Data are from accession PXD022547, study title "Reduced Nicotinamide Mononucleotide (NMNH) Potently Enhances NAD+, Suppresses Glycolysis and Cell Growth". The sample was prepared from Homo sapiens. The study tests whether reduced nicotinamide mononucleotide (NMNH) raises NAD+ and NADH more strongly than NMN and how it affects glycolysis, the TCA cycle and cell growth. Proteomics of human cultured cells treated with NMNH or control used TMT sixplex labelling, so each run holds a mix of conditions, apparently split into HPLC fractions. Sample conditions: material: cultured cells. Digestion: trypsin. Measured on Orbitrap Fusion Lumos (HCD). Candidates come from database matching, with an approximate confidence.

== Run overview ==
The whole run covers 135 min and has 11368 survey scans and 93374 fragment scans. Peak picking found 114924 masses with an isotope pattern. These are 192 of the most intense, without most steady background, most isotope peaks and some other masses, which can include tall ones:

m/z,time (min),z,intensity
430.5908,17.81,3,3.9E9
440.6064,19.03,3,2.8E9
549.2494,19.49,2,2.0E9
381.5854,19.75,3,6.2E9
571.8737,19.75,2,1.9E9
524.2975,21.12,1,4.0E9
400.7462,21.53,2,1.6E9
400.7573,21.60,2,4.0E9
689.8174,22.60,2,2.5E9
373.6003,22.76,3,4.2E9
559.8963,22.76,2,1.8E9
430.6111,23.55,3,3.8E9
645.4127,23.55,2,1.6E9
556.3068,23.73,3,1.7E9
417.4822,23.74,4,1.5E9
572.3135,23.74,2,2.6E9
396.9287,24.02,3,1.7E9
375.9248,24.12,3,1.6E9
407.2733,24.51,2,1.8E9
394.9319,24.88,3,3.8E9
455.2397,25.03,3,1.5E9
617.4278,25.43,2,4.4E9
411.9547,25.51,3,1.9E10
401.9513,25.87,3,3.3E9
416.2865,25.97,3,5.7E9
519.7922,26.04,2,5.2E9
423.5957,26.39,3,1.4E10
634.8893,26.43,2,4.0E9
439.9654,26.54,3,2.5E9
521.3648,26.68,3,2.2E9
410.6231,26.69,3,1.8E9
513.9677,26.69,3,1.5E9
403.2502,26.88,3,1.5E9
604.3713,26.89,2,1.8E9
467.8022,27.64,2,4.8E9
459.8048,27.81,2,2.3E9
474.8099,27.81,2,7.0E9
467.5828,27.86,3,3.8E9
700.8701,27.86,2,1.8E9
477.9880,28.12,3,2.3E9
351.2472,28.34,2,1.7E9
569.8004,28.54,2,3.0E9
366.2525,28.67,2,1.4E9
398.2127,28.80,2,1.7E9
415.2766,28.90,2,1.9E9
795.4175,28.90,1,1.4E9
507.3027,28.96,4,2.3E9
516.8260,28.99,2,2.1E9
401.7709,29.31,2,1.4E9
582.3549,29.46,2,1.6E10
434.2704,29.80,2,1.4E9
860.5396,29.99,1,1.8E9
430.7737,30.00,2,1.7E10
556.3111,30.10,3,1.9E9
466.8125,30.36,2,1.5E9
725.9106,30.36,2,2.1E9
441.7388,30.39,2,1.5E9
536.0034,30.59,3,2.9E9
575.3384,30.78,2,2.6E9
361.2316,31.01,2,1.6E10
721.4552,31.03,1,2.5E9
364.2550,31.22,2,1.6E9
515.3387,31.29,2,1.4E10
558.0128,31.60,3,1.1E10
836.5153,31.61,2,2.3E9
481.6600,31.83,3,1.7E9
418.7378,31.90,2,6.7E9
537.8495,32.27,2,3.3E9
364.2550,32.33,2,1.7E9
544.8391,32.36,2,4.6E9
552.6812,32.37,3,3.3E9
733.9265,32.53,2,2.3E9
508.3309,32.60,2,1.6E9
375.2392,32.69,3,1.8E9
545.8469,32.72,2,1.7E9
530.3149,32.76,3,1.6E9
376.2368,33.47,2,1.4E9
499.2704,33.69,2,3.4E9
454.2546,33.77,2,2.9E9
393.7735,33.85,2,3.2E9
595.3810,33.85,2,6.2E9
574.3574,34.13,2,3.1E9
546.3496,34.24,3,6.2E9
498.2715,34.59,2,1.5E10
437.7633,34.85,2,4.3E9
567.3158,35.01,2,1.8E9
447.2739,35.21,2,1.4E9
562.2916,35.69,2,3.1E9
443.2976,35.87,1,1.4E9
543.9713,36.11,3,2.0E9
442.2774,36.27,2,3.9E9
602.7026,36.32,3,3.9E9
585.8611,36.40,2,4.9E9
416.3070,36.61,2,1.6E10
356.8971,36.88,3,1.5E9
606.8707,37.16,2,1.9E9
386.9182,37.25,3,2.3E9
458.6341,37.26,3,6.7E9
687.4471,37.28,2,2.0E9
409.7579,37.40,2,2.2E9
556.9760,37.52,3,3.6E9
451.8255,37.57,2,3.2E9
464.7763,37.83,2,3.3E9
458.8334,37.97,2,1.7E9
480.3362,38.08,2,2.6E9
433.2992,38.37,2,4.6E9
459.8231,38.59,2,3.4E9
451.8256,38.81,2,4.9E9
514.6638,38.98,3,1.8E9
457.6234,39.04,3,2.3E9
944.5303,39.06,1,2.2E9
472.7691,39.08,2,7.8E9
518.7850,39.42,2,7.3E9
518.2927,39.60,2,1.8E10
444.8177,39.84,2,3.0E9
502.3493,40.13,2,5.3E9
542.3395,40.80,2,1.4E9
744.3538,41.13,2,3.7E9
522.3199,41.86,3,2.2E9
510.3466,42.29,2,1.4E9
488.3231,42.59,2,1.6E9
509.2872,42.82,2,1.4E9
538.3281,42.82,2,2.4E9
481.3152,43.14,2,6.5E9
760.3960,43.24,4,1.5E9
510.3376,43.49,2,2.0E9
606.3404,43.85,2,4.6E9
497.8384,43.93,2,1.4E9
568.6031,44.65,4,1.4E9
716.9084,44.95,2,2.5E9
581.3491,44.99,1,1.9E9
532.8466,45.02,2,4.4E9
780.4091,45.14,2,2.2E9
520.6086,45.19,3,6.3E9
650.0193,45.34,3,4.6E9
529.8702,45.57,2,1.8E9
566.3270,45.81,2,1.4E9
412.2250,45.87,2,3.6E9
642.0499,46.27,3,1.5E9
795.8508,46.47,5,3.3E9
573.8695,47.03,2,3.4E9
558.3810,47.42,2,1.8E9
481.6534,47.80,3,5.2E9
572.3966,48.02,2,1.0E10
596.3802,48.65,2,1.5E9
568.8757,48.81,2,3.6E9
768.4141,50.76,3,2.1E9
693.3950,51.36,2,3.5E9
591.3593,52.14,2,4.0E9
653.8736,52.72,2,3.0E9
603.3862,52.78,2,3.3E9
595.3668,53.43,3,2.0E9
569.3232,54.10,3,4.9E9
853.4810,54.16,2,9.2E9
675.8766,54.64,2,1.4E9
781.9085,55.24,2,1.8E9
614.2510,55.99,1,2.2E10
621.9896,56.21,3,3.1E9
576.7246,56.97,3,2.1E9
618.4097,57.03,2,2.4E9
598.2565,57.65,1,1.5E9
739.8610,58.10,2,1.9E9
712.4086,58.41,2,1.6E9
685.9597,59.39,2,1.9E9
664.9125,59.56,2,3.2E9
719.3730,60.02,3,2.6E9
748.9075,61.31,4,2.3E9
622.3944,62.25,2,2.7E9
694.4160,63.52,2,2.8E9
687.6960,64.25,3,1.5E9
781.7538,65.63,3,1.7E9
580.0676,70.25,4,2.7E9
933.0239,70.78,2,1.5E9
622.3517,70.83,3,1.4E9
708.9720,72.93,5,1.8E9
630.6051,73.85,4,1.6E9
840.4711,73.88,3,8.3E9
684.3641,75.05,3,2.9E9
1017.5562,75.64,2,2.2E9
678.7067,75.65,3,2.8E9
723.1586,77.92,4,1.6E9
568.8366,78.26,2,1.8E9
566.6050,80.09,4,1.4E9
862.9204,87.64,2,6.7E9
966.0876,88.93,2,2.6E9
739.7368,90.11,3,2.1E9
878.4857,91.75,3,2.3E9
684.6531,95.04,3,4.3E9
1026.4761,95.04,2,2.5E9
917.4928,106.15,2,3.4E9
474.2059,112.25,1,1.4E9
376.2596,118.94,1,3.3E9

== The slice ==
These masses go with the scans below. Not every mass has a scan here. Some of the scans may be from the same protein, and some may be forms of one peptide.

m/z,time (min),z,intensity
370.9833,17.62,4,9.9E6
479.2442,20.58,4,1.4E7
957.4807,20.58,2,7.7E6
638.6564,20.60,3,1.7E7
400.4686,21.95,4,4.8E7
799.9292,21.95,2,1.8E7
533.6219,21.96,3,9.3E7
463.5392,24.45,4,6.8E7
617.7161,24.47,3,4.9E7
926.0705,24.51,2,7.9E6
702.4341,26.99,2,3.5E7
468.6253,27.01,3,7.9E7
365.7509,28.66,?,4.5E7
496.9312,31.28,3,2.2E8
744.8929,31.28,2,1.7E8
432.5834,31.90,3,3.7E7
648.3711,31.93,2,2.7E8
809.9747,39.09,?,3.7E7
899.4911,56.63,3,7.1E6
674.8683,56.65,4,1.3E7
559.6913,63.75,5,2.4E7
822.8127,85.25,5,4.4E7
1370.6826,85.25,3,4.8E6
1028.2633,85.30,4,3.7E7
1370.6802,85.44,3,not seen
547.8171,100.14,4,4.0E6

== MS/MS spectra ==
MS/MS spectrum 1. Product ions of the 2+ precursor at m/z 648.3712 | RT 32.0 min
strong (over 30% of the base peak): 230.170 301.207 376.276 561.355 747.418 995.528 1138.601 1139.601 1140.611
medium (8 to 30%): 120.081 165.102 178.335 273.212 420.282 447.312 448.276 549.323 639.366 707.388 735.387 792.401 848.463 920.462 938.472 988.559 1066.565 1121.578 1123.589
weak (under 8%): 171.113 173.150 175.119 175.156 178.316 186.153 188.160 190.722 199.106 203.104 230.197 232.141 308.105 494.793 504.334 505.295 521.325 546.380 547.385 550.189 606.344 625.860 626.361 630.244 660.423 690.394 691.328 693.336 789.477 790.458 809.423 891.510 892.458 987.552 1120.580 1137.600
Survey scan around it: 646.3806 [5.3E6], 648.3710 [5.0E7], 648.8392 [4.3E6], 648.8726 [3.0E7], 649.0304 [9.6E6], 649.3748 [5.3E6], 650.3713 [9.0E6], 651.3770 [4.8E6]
Candidate: (+229.16)-AFTGEGQK(+229.16), probability 99%
From: NSFL1 cofactor p47 (NSFL1C, Q9UNZ2)
Assignments: 120.081 [imm. F], 230.170 [tag ion], 273.212 [a1], 301.207 [b1], 376.276 [y1], 420.282 [a2], 448.276 [b2], 504.334 [y2], 521.325 [a3], 549.323 [b3], 561.355 [y3], 606.344 [b4], 639.366 [prec-18^2], 690.394 [y4], 707.388 [a5], 735.387 [b5], 747.418 [y5], 792.401 [b6], 848.463 [y6], 920.462 [b7], 995.528 [y7]

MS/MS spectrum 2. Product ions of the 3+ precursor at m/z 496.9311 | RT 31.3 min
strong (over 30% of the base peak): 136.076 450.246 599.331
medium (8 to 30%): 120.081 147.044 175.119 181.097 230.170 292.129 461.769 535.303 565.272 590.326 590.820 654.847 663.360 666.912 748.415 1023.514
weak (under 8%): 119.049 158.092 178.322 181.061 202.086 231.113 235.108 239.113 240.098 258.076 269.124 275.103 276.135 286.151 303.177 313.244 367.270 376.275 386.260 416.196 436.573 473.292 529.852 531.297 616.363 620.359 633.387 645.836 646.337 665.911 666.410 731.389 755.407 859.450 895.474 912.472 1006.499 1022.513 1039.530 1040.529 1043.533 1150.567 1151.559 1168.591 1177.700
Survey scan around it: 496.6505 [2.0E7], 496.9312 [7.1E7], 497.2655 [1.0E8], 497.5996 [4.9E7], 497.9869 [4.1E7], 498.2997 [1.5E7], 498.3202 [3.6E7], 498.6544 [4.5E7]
Candidate: YQQFK(+229.16)DFQR, probability 99%
From: ATP-dependent RNA helicase DDX39A (DDX39A, O00148) (or a close relative)
Assignments: 120.081 [imm. F], 136.076 [imm. Y], 158.092 [y1-17], 175.119 [y1], 230.170 [tag ion], 275.103 [b2-17], 276.135 [int QF], 286.151 [y2-17], 292.129 [b2], 303.177 [y2], 450.246 [y3], 461.769 [y5^2], 473.292 [int K(+229.16)D], 535.303 [y6^2], 565.272 [y4], 590.326 [y7-18^2], 590.820 [y7-17^2], 599.331 [y7^2], 620.359 [int FK(+229.16)D], 633.387 [int QFK(+229.16)], 654.847 [y8-17^2], 663.360 [y8^2], 748.415 [int QFK(+229.16)D], 1022.513 [b6-17], 1039.530 [b6], 1168.591 [b7-18]

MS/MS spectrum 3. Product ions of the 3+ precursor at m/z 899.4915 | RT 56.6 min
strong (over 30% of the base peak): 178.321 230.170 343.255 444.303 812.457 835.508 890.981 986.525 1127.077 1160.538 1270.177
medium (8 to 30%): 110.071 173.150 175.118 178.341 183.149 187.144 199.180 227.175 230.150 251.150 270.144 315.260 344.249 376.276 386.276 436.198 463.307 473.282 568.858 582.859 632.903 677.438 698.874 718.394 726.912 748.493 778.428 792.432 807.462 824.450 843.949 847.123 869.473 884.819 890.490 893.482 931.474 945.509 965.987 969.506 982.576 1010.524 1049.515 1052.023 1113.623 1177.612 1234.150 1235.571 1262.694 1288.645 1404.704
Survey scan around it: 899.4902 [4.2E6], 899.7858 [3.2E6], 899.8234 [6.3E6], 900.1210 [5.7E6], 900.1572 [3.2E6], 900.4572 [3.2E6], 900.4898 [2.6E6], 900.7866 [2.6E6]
Candidate: (+229.16)-LTPHEK(+229.16)QC(+57.02)MMFSATLSK(+229.16), probability 99%
From: ATP-dependent RNA helicase DDX39A (DDX39A, O00148)
Assignments: 110.071 [imm. H], 230.170 [tag ion], 315.260 [a1], 343.255 [b1], 376.276 [y1], 444.303 [b2], 463.307 [y2], 582.859 [b6^2], 677.438 [y4], 718.394 [b8-17^2], 726.912 [b8^2], 792.432 [b9^2], 807.462 [b5], 835.508 [y6], 893.482 [prec-18^3], 931.474 [b11^2], 945.509 [y12^2], 965.987 [b12-18^2], 982.576 [y7], 1010.524 [b13^2], 1052.023 [b14-18^2], 1113.623 [y8], 1127.077 [y15^2], 1177.612 [y16^2], 1404.704 [y10]

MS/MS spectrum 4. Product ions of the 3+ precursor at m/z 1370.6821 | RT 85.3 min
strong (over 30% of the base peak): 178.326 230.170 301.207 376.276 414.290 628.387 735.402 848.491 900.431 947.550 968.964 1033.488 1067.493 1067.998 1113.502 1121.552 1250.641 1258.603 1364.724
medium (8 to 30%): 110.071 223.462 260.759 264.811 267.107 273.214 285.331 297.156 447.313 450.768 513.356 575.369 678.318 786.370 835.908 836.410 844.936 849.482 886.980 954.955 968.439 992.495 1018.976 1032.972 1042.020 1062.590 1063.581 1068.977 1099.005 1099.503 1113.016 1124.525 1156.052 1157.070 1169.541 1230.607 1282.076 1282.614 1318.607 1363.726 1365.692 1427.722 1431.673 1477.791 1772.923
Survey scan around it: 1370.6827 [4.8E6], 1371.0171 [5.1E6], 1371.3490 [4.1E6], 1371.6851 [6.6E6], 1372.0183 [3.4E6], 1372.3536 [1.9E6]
Candidate: (+229.16)-AIVDC(+57.02)GFEHPSEVQHEC(+57.02)IPQAILGMDVLC(+57.02)QAK(+229.16), probability 99%
From: ATP-dependent RNA helicase DDX39A (DDX39A, O00148) (or a close relative)
Assignments: 110.071 [imm. H], 230.170 [tag ion], 267.107 [int EH], 273.214 [a1], 297.156 [int PQA], 301.207 [b1], 376.276 [y1], 414.290 [b2], 447.313 [y2], 513.356 [b3], 575.369 [y3], 628.387 [b4], 678.318 [int PSEVQH], 735.402 [y4], 786.370 [b12^2], 835.908 [b13^2], 836.410 [b13^2 iso1], 848.491 [y5], 886.980 [y14^2], 947.550 [y6], 992.495 [b7], 1032.972 [b16^2], 1062.590 [y7], 1113.016 [b17^2], 1121.552 [b8], 1169.541 [b18^2], 1230.607 [a9], 1250.641 [y9], 1258.603 [b9], 1282.076 [b20^2], 1363.726 [y10], 1364.724 [y10 iso1]

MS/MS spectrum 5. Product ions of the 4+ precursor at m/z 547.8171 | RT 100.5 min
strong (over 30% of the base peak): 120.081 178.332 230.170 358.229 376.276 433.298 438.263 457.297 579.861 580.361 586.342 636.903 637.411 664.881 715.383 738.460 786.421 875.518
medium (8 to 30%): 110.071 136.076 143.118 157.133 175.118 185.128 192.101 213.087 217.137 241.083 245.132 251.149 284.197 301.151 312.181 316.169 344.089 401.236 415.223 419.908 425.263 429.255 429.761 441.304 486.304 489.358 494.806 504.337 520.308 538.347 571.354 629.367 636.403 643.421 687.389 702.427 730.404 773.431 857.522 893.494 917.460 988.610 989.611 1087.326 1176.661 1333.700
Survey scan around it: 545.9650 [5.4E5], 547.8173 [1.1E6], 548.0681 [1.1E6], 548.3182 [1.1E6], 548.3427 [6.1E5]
Candidate: (+229.16)-QVEEAMLAVLHTVLLHR, probability 99%
From: Autophagy-related protein 101 (ATG101, Q9BSB4)
Assignments: 110.071 [imm. H], 157.133 [int LA-28], 175.118 [y1], 185.128 [int LA], 217.137 [int ML-28], 230.170 [tag ion], 245.132 [int ML], 251.149 [int LH], 284.197 [int LAV], 312.181 [y2], 316.169 [int AML], 358.229 [b1], 425.263 [y3], 429.255 [y7-18^2], 438.263 [y7^2], 457.297 [b2], 494.806 [y8^2], 538.347 [y4], 571.354 [y10-17^2], 579.861 [y10^2], 580.361 [y10^2 iso1], 586.342 [b3], 636.403 [y11^2], 637.411 [y5], 687.389 [a4], 715.383 [b4], 738.460 [y6], 786.421 [b5], 857.522 [y7-18], 875.518 [y7], 917.460 [b6], 988.610 [y8], 989.611 [y8 iso1]

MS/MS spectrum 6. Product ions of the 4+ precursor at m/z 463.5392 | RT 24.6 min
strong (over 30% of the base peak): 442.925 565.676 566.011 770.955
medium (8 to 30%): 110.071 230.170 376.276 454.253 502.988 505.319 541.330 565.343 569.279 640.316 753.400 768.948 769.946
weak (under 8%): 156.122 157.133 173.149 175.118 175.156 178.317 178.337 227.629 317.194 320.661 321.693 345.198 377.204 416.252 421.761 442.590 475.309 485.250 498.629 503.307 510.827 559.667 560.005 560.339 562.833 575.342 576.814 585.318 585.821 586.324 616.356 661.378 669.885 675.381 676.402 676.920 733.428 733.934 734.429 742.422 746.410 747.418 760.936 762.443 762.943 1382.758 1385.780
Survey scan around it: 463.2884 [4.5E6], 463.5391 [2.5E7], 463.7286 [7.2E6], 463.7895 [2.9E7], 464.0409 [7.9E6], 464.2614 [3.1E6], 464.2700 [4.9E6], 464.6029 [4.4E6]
Candidate: (+229.16)-DK(+229.16)EASK(+229.16)EK(+229.16), probability 90%
From: Bcl-2-associated transcription factor 1 (BCLAF1, Q9NYF8)
Assignments: 230.170 [tag ion], 345.198 [b1], 376.276 [y1], 416.252 [b3^2], 475.309 [y4^2], 502.988 [y7^3], 505.319 [y2], 510.827 [y5^2]

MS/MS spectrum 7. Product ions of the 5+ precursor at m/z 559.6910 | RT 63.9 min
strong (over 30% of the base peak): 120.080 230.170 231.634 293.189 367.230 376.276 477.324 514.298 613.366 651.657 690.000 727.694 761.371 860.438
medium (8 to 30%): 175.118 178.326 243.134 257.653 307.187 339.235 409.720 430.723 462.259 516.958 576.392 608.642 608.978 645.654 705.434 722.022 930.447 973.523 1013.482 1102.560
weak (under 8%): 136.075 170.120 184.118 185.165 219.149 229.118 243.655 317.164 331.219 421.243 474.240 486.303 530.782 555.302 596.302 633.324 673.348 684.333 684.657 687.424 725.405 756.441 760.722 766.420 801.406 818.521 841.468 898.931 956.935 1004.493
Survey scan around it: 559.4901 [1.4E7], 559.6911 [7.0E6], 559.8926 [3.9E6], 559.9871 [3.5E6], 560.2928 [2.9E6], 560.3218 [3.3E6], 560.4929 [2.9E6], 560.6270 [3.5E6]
Candidate: (+229.16)-HFVLDEC(+57.02)DK(+229.16)MLEQLDMRR with an M+1 precursor, probability 99%
From: ATP-dependent RNA helicase DDX39A (DDX39A, O00148)
Assignments: 120.080 [imm. F], 175.118 [y1], 184.118 [b1^2], 229.118 [int LD], 230.170 [tag ion], 231.634 [y3^2], 243.134 [int LE], 257.653 [b2^2], 307.187 [b3^2], 331.219 [y2], 339.235 [a1], 367.230 [b1], 409.720 [y6^2], 421.243 [b5^2], 462.259 [y3], 474.240 [y7^2], 486.303 [a2], 514.298 [b2], 516.958 [y10^3], 530.782 [y8^2], 555.302 [y11^3], 596.302 [y9^2], 608.642 [y12^3], 608.978 [y12^3 iso1], 613.366 [b3], 633.324 [int C(+57.02)DK(+229.16)], 651.657 [y13^3], 673.348 [y5-17], 690.000 [y14^3], 727.694 [y15^3], 760.722 [y16^3], 766.420 [y10-17^2], 801.406 [y6-17], 930.447 [y7-17]

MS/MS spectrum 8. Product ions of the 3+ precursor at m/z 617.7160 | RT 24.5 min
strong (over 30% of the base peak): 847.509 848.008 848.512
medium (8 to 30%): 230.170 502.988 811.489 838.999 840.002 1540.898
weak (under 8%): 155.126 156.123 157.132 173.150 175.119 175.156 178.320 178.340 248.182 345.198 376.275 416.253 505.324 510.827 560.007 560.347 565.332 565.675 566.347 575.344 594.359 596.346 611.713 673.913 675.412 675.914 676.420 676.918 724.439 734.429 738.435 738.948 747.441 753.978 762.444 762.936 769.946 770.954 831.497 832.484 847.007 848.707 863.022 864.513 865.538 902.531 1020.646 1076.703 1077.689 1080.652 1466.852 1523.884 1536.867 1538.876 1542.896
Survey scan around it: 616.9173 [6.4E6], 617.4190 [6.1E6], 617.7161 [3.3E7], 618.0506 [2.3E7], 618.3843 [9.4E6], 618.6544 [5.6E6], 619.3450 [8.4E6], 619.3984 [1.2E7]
Same neutral mass as scan 6, in a different charge state and at about the same time. The peaks in common include scan 6's b1, b3^2, y1, y2, y5^2 and y7^3.
Candidate: (+229.16)-DK(+229.16)EASK(+229.16)EK(+229.16), probability 90%
From: Bcl-2-associated transcription factor 1 (BCLAF1, Q9NYF8)
Assignments: 230.170 [tag ion], 345.198 [b1], 376.275 [y1], 416.253 [b3^2], 502.988 [y7^3], 505.324 [y2], 510.827 [y5^2], 566.347 [y6-18^2], 575.344 [y6^2], 611.713 [prec-18^3], 673.913 [b6^2], 738.435 [b7^2], 753.978 [y7^2], 831.497 [b3], 902.531 [b4], 1020.646 [y5]

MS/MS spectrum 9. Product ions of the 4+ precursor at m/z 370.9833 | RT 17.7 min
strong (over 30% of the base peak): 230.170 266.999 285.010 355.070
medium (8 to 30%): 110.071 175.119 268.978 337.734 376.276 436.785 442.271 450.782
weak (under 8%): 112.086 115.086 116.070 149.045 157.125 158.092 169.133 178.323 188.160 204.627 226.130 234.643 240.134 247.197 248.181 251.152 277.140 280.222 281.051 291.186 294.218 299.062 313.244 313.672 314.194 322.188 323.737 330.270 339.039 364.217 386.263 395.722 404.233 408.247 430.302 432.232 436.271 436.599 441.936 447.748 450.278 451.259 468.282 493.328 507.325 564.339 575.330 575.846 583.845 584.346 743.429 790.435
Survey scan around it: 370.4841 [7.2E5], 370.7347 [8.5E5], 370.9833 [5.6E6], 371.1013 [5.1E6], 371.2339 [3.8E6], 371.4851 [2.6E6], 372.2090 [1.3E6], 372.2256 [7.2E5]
Candidate: (+229.16)-K(+229.16)SPEIHRR, probability 99%
From: Bcl-2-associated transcription factor 1 (BCLAF1, Q9NYF8) (or a close relative)
Assignments: 110.071 [imm. H], 112.086 [imm. R-17], 158.092 [y1-17], 175.119 [y1], 226.130 [y3-17^2], 230.170 [tag ion], 234.643 [y3^2], 291.186 [y4^2], 294.218 [b1^2], 314.194 [y2-17], 337.734 [b2^2], 386.263 [b3^2], 395.722 [y6-17^2], 404.233 [y6^2], 436.271 [b7^3], 442.271 [b4-17^2], 447.748 [y7^2], 450.782 [b4^2], 468.282 [y3], 507.325 [b5^2], 564.339 [y4-17], 790.435 [y6-17]

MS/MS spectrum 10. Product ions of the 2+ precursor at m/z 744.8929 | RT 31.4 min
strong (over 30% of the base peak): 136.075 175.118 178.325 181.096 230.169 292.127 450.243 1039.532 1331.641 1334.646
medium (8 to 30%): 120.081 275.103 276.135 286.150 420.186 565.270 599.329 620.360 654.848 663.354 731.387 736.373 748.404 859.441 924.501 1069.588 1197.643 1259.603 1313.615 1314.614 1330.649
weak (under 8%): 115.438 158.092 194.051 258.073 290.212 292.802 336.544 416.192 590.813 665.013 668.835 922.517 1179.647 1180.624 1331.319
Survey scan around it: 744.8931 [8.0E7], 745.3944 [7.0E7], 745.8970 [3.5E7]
Same neutral mass as scan 2, at another charge and at about the same time. Shared peaks include that scan's b2, b6, y1, y3, y4, y7^2 and y8^2.
Candidate: YQQFK(+229.16)DFQR, probability 99%
From: ATP-dependent RNA helicase DDX39A (DDX39A, O00148) (or a close relative)
Assignments: 120.081 [imm. F], 136.075 [imm. Y], 158.092 [y1-17], 175.118 [y1], 230.169 [tag ion], 275.103 [b2-17], 286.150 [y2-17], 292.127 [b2], 420.186 [b3], 450.243 [y3], 565.270 [y4], 590.813 [y7-17^2], 599.329 [y7^2], 620.360 [int FK(+229.16)D], 654.848 [y8-17^2], 663.354 [y8^2], 736.373 [prec-17^2], 922.517 [y5], 924.501 [b5], 1039.532 [b6], 1069.588 [y6], 1179.647 [y7-18], 1180.624 [y7-17], 1197.643 [y7]

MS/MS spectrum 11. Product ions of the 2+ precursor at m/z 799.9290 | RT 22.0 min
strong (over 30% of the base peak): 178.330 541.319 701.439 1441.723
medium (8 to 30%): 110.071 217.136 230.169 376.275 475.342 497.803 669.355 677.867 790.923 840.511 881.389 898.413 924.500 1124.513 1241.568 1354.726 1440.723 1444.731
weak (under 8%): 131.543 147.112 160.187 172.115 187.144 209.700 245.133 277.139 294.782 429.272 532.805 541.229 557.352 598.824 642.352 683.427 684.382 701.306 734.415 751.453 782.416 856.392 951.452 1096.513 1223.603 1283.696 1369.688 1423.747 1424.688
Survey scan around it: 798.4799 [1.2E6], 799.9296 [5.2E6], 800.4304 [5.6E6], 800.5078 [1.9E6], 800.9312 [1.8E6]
Candidate: MIASDSHRPEVK(+229.16), probability 99%
From: Bcl-2-associated transcription factor 1 (BCLAF1, Q9NYF8)
Assignments: 110.071 [imm. H], 217.136 [a2], 230.169 [tag ion], 245.133 [b2], 376.275 [y1], 475.342 [y2], 497.803 [y6^2], 532.805 [y7-17^2], 541.319 [y7^2], 598.824 [y8^2], 642.352 [y9^2], 669.355 [y10-17^2], 677.867 [y10^2], 683.427 [y4-18], 701.439 [y4], 734.415 [y11^2], 790.923 [prec-18^2], 840.511 [y5-17], 881.389 [b8-17], 898.413 [b8], 1096.513 [a10], 1124.513 [b10], 1223.603 [b11], 1283.696 [y9], 1354.726 [y10]

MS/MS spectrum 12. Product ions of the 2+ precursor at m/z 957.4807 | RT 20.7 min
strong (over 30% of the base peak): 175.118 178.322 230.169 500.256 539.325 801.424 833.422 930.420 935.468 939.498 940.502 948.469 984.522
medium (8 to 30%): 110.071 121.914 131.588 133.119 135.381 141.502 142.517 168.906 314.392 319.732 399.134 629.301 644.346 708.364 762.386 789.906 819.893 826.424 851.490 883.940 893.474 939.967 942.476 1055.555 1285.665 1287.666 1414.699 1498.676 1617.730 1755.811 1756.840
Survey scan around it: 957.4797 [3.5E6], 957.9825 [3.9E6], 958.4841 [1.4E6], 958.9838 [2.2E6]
Candidate: FTSYQK(+229.16)ATEEHSTR, probability 99%
From: Bcl-2-associated transcription factor 1 (BCLAF1, Q9NYF8)
Assignments: 110.071 [imm. H], 175.118 [y1], 230.169 [tag ion], 500.256 [y4], 629.301 [y5], 644.346 [y9^2], 708.364 [y10^2], 789.906 [y11^2], 819.893 [b12^2], 833.422 [y12^2], 883.940 [y13^2], 930.420 [y8], 948.469 [prec-18^2], 984.522 [b6], 1055.555 [b7], 1285.665 [b9], 1287.666 [y9], 1414.699 [b10]

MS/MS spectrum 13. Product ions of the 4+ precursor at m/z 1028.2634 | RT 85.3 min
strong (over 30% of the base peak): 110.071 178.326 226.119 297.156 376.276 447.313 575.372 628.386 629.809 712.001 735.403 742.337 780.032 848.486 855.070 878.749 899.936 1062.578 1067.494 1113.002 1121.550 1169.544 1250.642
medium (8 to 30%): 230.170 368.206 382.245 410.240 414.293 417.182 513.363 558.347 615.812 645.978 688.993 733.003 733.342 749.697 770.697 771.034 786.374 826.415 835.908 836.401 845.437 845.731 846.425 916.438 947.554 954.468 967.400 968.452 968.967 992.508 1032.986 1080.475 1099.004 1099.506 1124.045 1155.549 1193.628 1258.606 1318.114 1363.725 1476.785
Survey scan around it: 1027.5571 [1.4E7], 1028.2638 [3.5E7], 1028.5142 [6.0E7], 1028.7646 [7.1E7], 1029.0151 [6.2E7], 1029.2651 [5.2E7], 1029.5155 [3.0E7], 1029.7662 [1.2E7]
The same neutral mass as scan 4, at another charge and at about the same time. Recurring here: that scan's y2, y3, y4, y5, y6, y7, y9 and y10.
Candidate: (+229.16)-AIVDC(+57.02)GFEHPSEVQHEC(+57.02)IPQAILGMDVLC(+57.02)QAK(+229.16), probability 99%
From: ATP-dependent RNA helicase DDX39A (DDX39A, O00148) (or a close relative)
Assignments: 110.071 [imm. H], 226.119 [int PQ], 230.170 [tag ion], 297.156 [int PQA], 368.206 [y4^2], 376.276 [y1], 410.240 [int IPQA], 414.293 [b2], 417.182 [int LGMD], 447.313 [y2], 513.363 [b3], 558.347 [y3-17], 575.372 [y3], 628.386 [b4], 629.809 [b9^2], 645.978 [b15^3], 688.993 [b16^3], 735.403 [y4], 742.337 [b17^3], 780.032 [b18^3], 786.374 [b12^2], 835.908 [b13^2], 845.437 [b6], 848.486 [y5], 855.070 [b20^3], 878.749 [b21^3], 899.936 [b14^2], 916.438 [b22^3], 947.554 [y6], 992.508 [b7], 1032.986 [b16^2], 1062.578 [y7], 1113.002 [b17^2], 1121.550 [b8], 1169.544 [b18^2], 1193.628 [y8], 1250.642 [y9], 1258.606 [b9], 1363.725 [y10]

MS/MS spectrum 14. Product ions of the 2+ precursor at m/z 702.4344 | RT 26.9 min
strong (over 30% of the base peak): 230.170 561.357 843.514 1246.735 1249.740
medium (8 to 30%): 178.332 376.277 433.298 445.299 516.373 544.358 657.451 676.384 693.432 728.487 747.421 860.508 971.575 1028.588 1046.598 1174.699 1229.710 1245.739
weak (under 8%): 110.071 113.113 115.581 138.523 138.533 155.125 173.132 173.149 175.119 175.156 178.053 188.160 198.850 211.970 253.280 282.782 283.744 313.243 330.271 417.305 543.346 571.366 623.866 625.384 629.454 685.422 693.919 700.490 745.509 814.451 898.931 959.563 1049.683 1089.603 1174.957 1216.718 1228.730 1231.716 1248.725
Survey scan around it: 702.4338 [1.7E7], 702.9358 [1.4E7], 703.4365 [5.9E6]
Candidate: K(+229.16)SVLADQGK(+229.16), probability 95%
From: Bcl-2-associated transcription factor 1 (BCLAF1, Q9NYF8)
Assignments: 230.170 [tag ion], 330.271 [a1], 376.277 [y1], 417.305 [a2], 433.298 [y2], 445.299 [b2], 516.373 [a3], 543.346 [y3-18], 561.357 [y3], 629.454 [a4], 657.451 [b4], 676.384 [y4], 693.432 [prec-18^2], 693.919 [prec-17^2], 700.490 [a5], 728.487 [b5], 747.421 [y5], 843.514 [b6], 860.508 [y6], 959.563 [y7], 971.575 [b7], 1028.588 [b8], 1046.598 [y8]

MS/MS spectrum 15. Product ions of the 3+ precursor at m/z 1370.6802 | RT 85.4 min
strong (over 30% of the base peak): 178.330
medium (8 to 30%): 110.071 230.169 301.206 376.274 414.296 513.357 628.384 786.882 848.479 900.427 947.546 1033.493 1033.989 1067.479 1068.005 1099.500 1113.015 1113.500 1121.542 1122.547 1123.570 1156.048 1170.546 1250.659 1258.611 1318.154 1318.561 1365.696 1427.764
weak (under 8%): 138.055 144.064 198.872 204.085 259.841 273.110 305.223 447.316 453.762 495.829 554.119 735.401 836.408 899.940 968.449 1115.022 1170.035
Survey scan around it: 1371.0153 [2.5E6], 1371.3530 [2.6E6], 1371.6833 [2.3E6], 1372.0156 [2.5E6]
Same precursor as scan 4 and at about the same time. Recurring here: that scan's b9, b17^2, y1, y2, y4, y5, y6 and y9.
Candidate: (+229.16)-AIVDC(+57.02)GFEHPSEVQHEC(+57.02)IPQAILGMDVLC(+57.02)QAK(+229.16), probability 90%
From: ATP-dependent RNA helicase DDX39A (DDX39A, O00148) (or a close relative)
Assignments: 110.071 [imm. H], 230.169 [tag ion], 301.206 [b1], 376.274 [y1], 414.296 [b2], 447.316 [y2], 513.357 [b3], 628.384 [b4], 735.401 [y4], 848.479 [y5], 899.940 [b14^2], 947.546 [y6], 968.449 [b15^2], 1113.015 [b17^2], 1121.542 [b8], 1122.547 [b8 iso1], 1250.659 [y9], 1258.611 [b9]

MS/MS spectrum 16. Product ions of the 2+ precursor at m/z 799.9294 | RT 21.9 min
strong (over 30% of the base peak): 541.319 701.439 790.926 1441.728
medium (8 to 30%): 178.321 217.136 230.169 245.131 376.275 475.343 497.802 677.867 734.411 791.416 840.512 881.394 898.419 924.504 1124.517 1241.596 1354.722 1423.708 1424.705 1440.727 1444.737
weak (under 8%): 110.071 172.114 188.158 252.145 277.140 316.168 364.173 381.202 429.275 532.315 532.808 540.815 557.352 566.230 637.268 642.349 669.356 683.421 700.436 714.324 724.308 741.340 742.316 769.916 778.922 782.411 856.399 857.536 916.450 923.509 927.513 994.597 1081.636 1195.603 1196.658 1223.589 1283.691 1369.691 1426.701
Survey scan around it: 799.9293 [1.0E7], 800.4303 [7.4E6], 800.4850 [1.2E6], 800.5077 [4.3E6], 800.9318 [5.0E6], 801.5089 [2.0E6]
Same precursor as scan 11 and at about the same time. Shared peaks include that scan's y4, y6^2, y7^2, y9, y9^2, y10, y10^2 and y11^2.
Candidate: MIASDSHRPEVK(+229.16), probability 99%
From: Bcl-2-associated transcription factor 1 (BCLAF1, Q9NYF8)
Assignments: 110.071 [imm. H], 217.136 [a2], 230.169 [tag ion], 245.131 [b2], 316.168 [b3], 376.275 [y1], 475.343 [y2], 497.802 [y6^2], 532.315 [y7-18^2], 532.808 [y7-17^2], 541.319 [y7^2], 642.349 [y9^2], 669.356 [y10-17^2], 677.867 [y10^2], 701.439 [y4], 714.324 [a7], 724.308 [b7-18], 734.411 [y11^2], 742.316 [b7], 790.926 [prec-18^2], 791.416 [prec-17^2], 840.512 [y5-17], 857.536 [y5], 881.394 [b8-17], 898.419 [b8], 994.597 [y6], 1081.636 [y7], 1124.517 [b10], 1196.658 [y8], 1223.589 [b11], 1283.691 [y9], 1354.722 [y10]

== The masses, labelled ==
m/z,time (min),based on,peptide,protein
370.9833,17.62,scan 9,(+229.16)-K(+229.16)SPEIHRR,BCLAF1 (or a close relative)
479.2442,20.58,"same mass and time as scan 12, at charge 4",FTSYQK(+229.16)ATEEHSTR,BCLAF1
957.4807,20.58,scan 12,FTSYQK(+229.16)ATEEHSTR,BCLAF1
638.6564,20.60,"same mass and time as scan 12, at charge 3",FTSYQK(+229.16)ATEEHSTR,BCLAF1
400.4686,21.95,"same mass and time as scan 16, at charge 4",MIASDSHRPEVK(+229.16),BCLAF1
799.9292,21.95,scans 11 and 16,MIASDSHRPEVK(+229.16),BCLAF1
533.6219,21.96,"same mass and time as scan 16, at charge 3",MIASDSHRPEVK(+229.16),BCLAF1
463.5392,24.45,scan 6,(+229.16)-DK(+229.16)EASK(+229.16)EK(+229.16),BCLAF1
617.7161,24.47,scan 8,(+229.16)-DK(+229.16)EASK(+229.16)EK(+229.16),BCLAF1
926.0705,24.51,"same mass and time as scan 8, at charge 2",(+229.16)-DK(+229.16)EASK(+229.16)EK(+229.16),BCLAF1
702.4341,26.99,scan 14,K(+229.16)SVLADQGK(+229.16),BCLAF1
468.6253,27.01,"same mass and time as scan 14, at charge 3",K(+229.16)SVLADQGK(+229.16),BCLAF1
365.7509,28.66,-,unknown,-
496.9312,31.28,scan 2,YQQFK(+229.16)DFQR,DDX39A (or a close relative)
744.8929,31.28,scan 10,YQQFK(+229.16)DFQR,DDX39A (or a close relative)
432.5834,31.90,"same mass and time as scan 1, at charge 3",(+229.16)-AFTGEGQK(+229.16),NSFL1C
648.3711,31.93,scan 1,(+229.16)-AFTGEGQK(+229.16),NSFL1C
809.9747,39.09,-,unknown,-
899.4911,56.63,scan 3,(+229.16)-LTPHEK(+229.16)QC(+57.02)MMFSATLSK(+229.16),DDX39A
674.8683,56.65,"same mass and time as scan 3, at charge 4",(+229.16)-LTPHEK(+229.16)QC(+57.02)MMFSATLSK(+229.16),DDX39A
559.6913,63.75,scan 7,(+229.16)-HFVLDEC(+57.02)DK(+229.16)MLEQLDMRR with an M+1 precursor,DDX39A
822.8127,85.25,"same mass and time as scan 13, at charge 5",(+229.16)-AIVDC(+57.02)GFEHPSEVQHEC(+57.02)IPQAILGMDVLC(+57.02)QAK(+229.16),DDX39A (or a close relative)
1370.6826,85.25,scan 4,(+229.16)-AIVDC(+57.02)GFEHPSEVQHEC(+57.02)IPQAILGMDVLC(+57.02)QAK(+229.16),DDX39A (or a close relative)
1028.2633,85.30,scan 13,(+229.16)-AIVDC(+57.02)GFEHPSEVQHEC(+57.02)IPQAILGMDVLC(+57.02)QAK(+229.16),DDX39A (or a close relative)
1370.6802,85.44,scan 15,(+229.16)-AIVDC(+57.02)GFEHPSEVQHEC(+57.02)IPQAILGMDVLC(+57.02)QAK(+229.16),DDX39A (or a close relative)
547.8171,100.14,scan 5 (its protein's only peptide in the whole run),(+229.16)-QVEEAMLAVLHTVLLHR,ATG101 (rests on one peptide)

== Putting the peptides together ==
- Scans 2, 3, 4, 7, 10, 13 and 15: 4 peptides of ATP-dependent RNA helicase DDX39A (DDX39A, O00148). These scans cover residues 58-89, 191-208, 216-232 and 329-337 of its 427 residues. 2 of the peptides could also come from a close relative.
- Scans 6, 8, 9, 11, 12, 14 and 16: 5 peptides of Bcl-2-associated transcription factor 1 (BCLAF1, Q9NYF8). These scans cover residues 357-364, 413-421, 537-548, 632-645 and 647-654 of its 920 residues. 1 of the peptides could also come from a close relative.